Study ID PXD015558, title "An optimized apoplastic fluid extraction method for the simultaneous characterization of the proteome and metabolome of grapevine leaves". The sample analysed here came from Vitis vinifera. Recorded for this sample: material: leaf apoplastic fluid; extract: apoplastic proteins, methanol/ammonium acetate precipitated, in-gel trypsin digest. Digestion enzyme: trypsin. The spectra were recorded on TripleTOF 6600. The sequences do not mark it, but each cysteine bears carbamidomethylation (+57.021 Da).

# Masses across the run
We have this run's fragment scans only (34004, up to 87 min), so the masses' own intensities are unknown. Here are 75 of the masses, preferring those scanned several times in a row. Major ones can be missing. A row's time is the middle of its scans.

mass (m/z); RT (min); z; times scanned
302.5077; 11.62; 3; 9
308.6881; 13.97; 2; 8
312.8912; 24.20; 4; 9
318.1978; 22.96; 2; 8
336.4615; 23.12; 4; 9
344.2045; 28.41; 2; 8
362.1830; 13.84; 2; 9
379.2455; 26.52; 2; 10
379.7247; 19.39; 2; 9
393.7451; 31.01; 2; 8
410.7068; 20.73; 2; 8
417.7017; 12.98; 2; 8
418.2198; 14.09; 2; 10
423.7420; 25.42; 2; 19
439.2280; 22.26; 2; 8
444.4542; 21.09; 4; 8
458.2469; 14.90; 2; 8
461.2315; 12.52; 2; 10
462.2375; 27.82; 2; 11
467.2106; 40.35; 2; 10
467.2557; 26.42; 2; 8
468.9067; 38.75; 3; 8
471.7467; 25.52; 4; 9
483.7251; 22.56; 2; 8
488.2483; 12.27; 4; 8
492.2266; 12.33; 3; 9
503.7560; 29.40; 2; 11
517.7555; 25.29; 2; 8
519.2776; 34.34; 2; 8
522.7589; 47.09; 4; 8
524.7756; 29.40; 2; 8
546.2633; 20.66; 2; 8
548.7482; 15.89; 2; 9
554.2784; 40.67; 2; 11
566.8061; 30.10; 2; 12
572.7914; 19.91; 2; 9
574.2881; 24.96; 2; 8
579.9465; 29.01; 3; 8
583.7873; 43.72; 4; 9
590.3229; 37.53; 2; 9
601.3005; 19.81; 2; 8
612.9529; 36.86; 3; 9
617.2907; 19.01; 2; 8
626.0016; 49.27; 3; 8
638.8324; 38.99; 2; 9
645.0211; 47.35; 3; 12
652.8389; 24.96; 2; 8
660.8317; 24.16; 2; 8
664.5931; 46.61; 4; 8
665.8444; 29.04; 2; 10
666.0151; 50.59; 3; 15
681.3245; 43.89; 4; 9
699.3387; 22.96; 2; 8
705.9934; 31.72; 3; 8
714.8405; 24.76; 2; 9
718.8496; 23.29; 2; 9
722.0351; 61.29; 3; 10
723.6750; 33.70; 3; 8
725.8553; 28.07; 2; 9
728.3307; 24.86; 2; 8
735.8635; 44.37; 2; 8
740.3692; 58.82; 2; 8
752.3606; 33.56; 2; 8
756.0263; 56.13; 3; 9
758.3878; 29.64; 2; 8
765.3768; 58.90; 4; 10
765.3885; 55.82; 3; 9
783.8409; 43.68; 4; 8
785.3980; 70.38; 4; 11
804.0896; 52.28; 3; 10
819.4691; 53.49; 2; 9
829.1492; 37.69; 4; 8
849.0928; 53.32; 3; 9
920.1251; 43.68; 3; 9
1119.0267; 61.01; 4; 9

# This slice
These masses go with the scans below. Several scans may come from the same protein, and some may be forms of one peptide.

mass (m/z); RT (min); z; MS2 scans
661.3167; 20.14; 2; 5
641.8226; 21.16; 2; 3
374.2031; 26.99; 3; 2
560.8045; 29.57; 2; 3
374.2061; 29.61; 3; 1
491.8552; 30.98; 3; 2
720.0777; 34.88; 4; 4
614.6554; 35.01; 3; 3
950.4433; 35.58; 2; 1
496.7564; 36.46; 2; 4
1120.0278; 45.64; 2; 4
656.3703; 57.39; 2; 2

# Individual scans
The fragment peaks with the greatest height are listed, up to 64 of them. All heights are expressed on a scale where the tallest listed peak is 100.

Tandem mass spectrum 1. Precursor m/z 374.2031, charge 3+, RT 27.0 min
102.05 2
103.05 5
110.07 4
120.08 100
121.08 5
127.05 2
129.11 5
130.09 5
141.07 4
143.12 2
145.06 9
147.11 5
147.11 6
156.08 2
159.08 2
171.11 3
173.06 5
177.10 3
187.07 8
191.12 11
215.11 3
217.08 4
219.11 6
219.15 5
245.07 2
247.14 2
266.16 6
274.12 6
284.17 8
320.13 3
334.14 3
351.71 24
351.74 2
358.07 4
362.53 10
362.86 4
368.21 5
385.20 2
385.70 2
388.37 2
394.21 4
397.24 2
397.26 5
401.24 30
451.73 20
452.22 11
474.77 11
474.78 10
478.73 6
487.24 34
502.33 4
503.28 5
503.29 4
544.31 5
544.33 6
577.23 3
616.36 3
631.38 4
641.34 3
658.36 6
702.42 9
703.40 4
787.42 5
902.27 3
Peptide call: DGFVAELNKK 0.99
Interpreted peaks:
- 102.05: imm. E
- 120.08: imm. F
- 121.08: imm. F M+1
- 129.11: y1-H2O
- 130.09: y1-NH3
- 143.12: int(VA-CO)
- 145.06: a2
- 147.11: y1
- 171.11: int(VA)
- 173.06: b2
- 219.15: int(FV-CO)
- 247.14: int(FV)
- 320.13: b3
- 351.71: y6++
- 368.21: prec-H2O+++
- 401.24: y7++
- 474.78: y8++
- 502.33: y4
- 503.29: y9++
- 631.38: y5
- 702.42: y6

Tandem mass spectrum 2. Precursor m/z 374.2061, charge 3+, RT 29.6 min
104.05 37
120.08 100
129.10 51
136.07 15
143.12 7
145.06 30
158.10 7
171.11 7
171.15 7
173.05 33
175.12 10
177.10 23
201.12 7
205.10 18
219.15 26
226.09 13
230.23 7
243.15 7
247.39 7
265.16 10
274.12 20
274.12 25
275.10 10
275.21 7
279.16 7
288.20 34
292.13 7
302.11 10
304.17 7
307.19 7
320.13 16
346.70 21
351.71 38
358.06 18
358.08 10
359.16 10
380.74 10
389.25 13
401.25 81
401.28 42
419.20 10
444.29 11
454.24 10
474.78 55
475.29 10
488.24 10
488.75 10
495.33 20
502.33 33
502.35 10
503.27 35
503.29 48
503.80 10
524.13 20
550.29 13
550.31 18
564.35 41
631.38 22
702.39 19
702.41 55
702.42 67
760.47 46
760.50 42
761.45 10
Same precursor as scan 1, but 3 min later. Recurring here: that scan's b3, y4, y5, y6, y6++, y7++, y8++ and y9++.
Peptide call: DGFVAELNKK 0.99
Interpreted peaks:
- 120.08: imm. F
- 129.10: y1-H2O
- 145.06: a2
- 173.05: b2
- 275.21: y2
- 292.13: a3
- 302.11: b3-H2O
- 307.19: y5-H2O++
- 320.13: b3
- 351.71: y6++
- 389.25: y3
- 401.25: y7++
- 419.20: b4
- 474.78: y8++
- 475.29: y8++ M+1
- 502.33: y4
- 503.29: y9++
- 503.80: y9++ M+1
- 631.38: y5
- 702.41: y6

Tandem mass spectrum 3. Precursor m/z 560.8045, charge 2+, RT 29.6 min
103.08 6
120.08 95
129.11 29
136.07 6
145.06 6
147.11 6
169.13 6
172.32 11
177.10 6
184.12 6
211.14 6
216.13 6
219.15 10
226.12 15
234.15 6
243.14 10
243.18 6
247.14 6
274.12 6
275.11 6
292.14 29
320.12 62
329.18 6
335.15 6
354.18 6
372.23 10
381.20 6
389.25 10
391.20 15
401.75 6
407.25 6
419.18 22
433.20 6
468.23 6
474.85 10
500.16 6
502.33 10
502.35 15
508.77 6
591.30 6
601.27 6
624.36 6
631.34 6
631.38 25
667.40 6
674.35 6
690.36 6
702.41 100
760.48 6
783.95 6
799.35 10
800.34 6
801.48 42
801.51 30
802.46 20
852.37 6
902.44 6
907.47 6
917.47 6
The same neutral mass as scan 2, at another charge and at about the same time. Shared peaks include that scan's b3, b4, y3, y4, y5 and y6.
Peptide call: DGFVAELNKK 0.99
Interpreted peaks:
- 120.08: imm. F
- 145.06: a2
- 147.11: y1
- 243.14: int(NK)
- 292.14: a3
- 320.12: b3
- 372.23: y3-NH3
- 389.25: y3
- 391.20: a4
- 419.18: b4
- 502.33: y4
- 601.27: b6-H2O
- 631.38: y5
- 702.41: y6
- 801.48: y7

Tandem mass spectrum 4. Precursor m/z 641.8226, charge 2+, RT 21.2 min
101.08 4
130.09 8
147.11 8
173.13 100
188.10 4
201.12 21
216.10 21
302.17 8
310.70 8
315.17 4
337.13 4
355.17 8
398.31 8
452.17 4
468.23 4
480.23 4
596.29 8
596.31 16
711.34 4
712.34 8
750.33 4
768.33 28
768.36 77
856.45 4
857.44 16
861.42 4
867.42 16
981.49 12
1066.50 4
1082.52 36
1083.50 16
Peptide call: TVTNVGDGAASYK 0.99
Interpreted peaks:
- 130.09: y1-NH3
- 147.11: y1
- 173.13: a2
- 188.10: int(TN-CO)
- 201.12: b2
- 216.10: int(TN)
- 302.17: b3
- 315.17: int(VTN)
- 596.31: y6
- 711.34: y7
- 750.33: y8-H2O
- 768.36: y8
- 867.42: y9
- 981.49: y10
- 1082.52: y11

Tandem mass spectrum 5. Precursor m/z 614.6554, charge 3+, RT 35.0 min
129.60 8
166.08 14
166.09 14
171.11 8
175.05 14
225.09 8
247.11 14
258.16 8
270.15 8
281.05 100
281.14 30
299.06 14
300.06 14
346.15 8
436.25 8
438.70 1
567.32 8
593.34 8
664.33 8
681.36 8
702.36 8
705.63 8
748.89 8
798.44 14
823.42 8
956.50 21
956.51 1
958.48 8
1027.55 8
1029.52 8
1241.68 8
Peptide call: VM(+15.99)VSPATLAFQNKYEK 0.99
Interpreted peaks:
- 247.11: b2
- 270.15: int(PAT)
- 567.32: y4
- 593.34: prec-CH4SO+++
- 664.33: y5-NH3
- 681.36: y5
- 702.36: b7
- 748.89: y13++
- 798.44: y14++
- 956.50: y7
- 1027.55: y8
- 1241.68: y10

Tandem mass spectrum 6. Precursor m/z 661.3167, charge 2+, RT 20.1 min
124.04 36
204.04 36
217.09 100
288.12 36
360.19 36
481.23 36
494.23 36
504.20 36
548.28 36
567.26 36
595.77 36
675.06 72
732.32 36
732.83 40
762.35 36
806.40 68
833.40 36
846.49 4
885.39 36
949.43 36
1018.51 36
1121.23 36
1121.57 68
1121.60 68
Peptide call: unknown

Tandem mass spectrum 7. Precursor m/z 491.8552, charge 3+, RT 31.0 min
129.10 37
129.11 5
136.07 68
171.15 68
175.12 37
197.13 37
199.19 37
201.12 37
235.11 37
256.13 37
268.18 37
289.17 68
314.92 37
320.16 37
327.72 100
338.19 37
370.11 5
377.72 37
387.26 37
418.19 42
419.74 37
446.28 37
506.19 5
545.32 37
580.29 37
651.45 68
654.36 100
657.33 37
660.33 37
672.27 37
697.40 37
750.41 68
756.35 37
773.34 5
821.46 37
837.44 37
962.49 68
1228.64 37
Peptide call: no peptide assigned

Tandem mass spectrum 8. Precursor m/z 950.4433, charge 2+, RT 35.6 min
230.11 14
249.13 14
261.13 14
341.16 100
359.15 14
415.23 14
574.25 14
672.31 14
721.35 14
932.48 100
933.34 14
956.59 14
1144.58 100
Peptide call: SAAEFYSPDPNPTYVNK 0.90
Interpreted peaks:
- 230.11: b3
- 341.16: b4-H2O
- 359.15: b4
- 932.48: y8
- 1144.58: y10

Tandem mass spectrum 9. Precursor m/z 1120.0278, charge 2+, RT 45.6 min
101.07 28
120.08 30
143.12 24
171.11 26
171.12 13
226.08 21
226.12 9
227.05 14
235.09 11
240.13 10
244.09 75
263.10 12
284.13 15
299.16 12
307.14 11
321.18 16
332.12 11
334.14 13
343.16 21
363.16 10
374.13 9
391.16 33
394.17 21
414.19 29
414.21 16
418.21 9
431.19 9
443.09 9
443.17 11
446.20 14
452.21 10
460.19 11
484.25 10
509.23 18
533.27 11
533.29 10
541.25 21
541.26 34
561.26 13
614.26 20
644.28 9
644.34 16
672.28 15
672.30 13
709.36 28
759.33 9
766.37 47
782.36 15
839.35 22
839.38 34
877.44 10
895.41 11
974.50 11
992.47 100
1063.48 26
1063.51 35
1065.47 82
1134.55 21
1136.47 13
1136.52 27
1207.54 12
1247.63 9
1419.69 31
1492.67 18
Peptide call: unidentified

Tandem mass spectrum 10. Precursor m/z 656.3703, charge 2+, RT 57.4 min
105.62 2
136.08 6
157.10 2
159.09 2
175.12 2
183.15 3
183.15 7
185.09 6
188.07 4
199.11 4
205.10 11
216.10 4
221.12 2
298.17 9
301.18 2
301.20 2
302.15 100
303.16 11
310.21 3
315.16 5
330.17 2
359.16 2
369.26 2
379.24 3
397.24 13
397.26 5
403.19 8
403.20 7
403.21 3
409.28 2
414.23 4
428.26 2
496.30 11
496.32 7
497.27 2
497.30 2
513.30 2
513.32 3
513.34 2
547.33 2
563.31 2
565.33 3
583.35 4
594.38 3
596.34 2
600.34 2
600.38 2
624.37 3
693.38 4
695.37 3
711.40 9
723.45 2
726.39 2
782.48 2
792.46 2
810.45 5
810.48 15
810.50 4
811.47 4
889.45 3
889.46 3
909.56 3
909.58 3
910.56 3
Peptide call: SPIVVSQVVTPW 0.99
Interpreted peaks:
- 157.10: a2
- 185.09: b2
- 199.11: int(TP)
- 205.10: y1
- 216.10: int(SQ)
- 298.17: b3
- 302.15: y2
- 315.16: int(VSQ)
- 369.26: a4
- 379.24: b4-H2O
- 397.24: b4
- 403.20: y3
- 409.28: int(PIVV)
- 414.23: int(VVSQ)
- 428.26: int(QVVT)
- 496.32: b5
- 565.33: b6-H2O
- 583.35: b6
- 624.37: int(PIVVSQ)
- 693.38: b7-H2O
- 711.40: b7
- 782.48: a8
- 792.46: b8-H2O
- 810.48: b8
- 811.47: b8 M+1
- 909.56: b9
- 910.56: b9 M+1

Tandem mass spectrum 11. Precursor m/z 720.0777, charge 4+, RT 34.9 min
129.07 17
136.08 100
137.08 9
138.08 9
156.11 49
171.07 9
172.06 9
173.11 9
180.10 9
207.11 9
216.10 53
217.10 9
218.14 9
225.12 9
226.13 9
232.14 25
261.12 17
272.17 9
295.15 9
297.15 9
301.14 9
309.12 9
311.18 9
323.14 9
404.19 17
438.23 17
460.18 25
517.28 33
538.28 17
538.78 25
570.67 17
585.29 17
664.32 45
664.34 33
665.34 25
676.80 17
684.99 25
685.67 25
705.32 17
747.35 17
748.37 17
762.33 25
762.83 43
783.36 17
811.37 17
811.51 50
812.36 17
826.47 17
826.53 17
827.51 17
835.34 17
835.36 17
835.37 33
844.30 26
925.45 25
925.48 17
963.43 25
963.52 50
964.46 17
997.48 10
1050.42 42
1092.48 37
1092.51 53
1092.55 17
Peptide call: DTQGHGTHTSSTAAGNYVEGASYFGYAK 0.90
Interpreted peaks:
- 136.08: imm. Y
- 137.08: imm. Y M+1
- 216.10: int(GAS)
- 217.10: int(GAS) M+1
- 218.14: y2
- 323.14: int(QGH)
- 404.19: b12+++
- 438.23: y4
- 585.29: y5
- 676.80: b14++
- 705.32: b15++
- 748.37: y6
- 762.33: b16++
- 762.83: b16++ M+1
- 835.34: b17-NH3++
- 835.37: y7
- 963.43: y9
- 1092.51: y10

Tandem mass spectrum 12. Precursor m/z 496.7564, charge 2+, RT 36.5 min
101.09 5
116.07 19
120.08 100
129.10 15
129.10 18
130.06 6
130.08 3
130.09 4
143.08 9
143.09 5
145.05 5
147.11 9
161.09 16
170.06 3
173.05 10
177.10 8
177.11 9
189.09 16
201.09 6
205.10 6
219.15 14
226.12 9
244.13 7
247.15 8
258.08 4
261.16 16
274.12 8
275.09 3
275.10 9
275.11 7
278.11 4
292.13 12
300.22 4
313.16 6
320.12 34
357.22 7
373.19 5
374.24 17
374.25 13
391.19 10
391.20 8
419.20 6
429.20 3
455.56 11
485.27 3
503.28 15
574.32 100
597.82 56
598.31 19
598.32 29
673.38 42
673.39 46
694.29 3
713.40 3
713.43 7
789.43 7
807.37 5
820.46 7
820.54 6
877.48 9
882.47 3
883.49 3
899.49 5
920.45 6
Compared with scan 1, this peptide measures about 128.09 Da lighter. Recurring here: scan 1's b2, b3 and y1. Moved by the same mass: scan 1's y4 to 374.24 (y3 here), y5 to 503.28 (y4 here), y6 to 574.32 (y5 here).
Peptide call: DGFVAELNK 0.99
Interpreted peaks:
- 120.08: imm. F
- 129.10: y1-H2O
- 130.09: y1-NH3
- 147.11: y1
- 173.05: b2
- 177.10: int(GF-CO)
- 201.09: int(AE)
- 205.10: int(GF)
- 219.15: int(FV-CO)
- 244.13: y2-NH3
- 247.15: int(FV)
- 261.16: y2
- 292.13: a3
- 320.12: b3
- 357.22: y3-NH3
- 374.24: y3
- 391.20: a4
- 419.20: b4
- 485.27: y4-H2O
- 503.28: y4
- 574.32: y5
- 673.39: y6
- 820.46: y7
- 877.48: y8

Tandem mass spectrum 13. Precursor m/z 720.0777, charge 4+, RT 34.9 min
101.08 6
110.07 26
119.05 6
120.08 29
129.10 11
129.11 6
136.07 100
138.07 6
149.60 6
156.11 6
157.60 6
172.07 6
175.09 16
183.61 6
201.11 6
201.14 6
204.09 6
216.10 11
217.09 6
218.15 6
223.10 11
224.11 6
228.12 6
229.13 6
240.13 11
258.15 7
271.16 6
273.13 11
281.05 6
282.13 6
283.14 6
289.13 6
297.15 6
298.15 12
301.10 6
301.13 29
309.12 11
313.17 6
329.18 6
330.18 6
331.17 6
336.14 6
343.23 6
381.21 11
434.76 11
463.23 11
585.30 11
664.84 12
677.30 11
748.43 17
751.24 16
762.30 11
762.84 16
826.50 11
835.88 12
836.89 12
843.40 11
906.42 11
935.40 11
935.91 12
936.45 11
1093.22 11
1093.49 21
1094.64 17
Peptide call: DTQGHGTHTSSTAAGNYVEGASYFGYAK 0.90
Interpreted peaks:
- 110.07: imm. H
- 120.08: imm. F
- 129.10: y1-H2O
- 136.07: imm. Y
- 216.10: int(GAS)
- 217.09: b2
- 218.15: y2
- 381.21: y3
- 585.30: y5
- 762.30: b16++
- 906.42: y8
- 935.40: b9

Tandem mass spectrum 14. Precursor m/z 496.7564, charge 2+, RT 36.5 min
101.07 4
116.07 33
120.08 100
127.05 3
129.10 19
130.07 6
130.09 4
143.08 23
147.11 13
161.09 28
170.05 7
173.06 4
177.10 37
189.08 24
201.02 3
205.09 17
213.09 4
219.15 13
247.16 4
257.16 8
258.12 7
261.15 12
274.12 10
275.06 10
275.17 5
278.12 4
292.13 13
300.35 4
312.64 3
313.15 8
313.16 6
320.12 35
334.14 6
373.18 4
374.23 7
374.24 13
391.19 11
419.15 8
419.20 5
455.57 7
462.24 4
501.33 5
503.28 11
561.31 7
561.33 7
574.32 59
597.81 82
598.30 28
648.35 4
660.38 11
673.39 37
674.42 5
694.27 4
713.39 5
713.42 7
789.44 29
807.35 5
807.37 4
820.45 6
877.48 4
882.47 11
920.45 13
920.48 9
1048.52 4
The same precursor as scan 12 and at about the same time. The peaks in common include that scan's y1, y2, y3, y4, y5, y6, y7 and y8.
Peptide call: DGFVAELNK 0.99
Interpreted peaks:
- 120.08: imm. F
- 129.10: y1-H2O
- 130.09: y1-NH3
- 147.11: y1
- 173.06: b2
- 261.15: y2
- 292.13: a3
- 320.12: b3
- 374.24: y3
- 391.19: a4
- 419.20: b4
- 503.28: y4
- 574.32: y5
- 673.39: y6
- 820.45: y7
- 877.48: y8

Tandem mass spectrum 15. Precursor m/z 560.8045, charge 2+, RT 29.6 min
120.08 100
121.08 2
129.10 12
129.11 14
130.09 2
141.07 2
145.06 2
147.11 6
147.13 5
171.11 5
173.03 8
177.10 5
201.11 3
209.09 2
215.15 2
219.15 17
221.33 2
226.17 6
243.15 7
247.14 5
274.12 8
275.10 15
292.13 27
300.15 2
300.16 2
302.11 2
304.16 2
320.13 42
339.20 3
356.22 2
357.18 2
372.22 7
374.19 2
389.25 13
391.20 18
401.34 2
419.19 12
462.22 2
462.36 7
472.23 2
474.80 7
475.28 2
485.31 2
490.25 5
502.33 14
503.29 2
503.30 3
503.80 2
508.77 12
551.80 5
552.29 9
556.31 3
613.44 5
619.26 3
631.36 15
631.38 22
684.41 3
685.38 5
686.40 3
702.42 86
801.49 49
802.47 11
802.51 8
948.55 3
The same precursor as scan 3 and at about the same time. The peaks in common include scan 3's b3, b4, y1, y3, y4, y5, y6 and y7.
Peptide call: DGFVAELNKK 0.99
Interpreted peaks:
- 120.08: imm. F
- 121.08: imm. F M+1
- 129.10: y1-H2O
- 130.09: y1-NH3
- 145.06: a2
- 147.11: y1
- 171.11: int(VA)
- 215.15: int(NK-CO)
- 219.15: int(FV-CO)
- 243.15: int(NK)
- 247.14: int(FV)
- 292.13: a3
- 300.15: int(VAE)
- 302.11: b3-H2O
- 304.16: int(GFV)
- 320.13: b3
- 356.22: int(LNK)
- 357.18: int(ELN)
- 372.22: y3-NH3
- 389.25: y3
- 391.20: a4
- 419.19: b4
- 472.23: b5-H2O
- 485.31: y4-NH3
- 502.33: y4
- 503.29: y9++
- 503.80: y9++ M+1
- 551.80: prec-H2O++
- 552.29: prec-NH3++
- 619.26: b6
- 631.38: y5
- 684.41: y6-H2O
- 685.38: y6-NH3
- 686.40: y6-NH3 M+1
- 702.42: y6
- 801.49: y7
- 948.55: y8

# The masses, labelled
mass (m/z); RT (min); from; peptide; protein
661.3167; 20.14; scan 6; unlabelled; -
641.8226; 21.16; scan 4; TVTNVGDGAASYK; Subtilisin-like protease SBT1.9 (A0A438DYP9)
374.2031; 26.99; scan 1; DGFVAELNKK; Basic secretory protease (A0A438E9W8)
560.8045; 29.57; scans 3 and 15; DGFVAELNKK; Basic secretory protease (A0A438E9W8)
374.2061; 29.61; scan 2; DGFVAELNKK; Basic secretory protease (A0A438E9W8)
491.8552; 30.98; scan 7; unlabelled; -
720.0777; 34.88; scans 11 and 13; DTQGHGTHTSSTAAGNYVEGASYFGYAK; Subtilisin-like protease SBT1.9 (A0A438DYP9)
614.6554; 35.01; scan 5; VM(+15.99)VSPATLAFQNKYEK; Subtilisin-like protease SBT1.9 (A0A438DYP9)
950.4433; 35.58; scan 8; SAAEFYSPDPNPTYVNK; Rhamnogalacturonan endolyase (F6GZJ7)
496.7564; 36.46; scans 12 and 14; DGFVAELNK; Basic secretory protease (A0A438E9W8)
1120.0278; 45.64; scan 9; unlabelled; -
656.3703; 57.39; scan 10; SPIVVSQVVTPW; Subtilisin-like protease SBT1.9 (A0A438DYP9)

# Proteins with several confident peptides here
- Scans 1, 2, 3, 12, 14 and 15: 2 peptides of Basic secretory protease (CK203_023804, A0A438E9W8). These scans cover residues 188-197 of its 244 residues.
- Scans 4, 5, 10, 11 and 13: 4 peptides of Subtilisin-like protease SBT1.9 (SBT1.9_0, A0A438DYP9). These scans cover residues 219-246, 679-691, 702-717 and 752-763 of its 763 residues.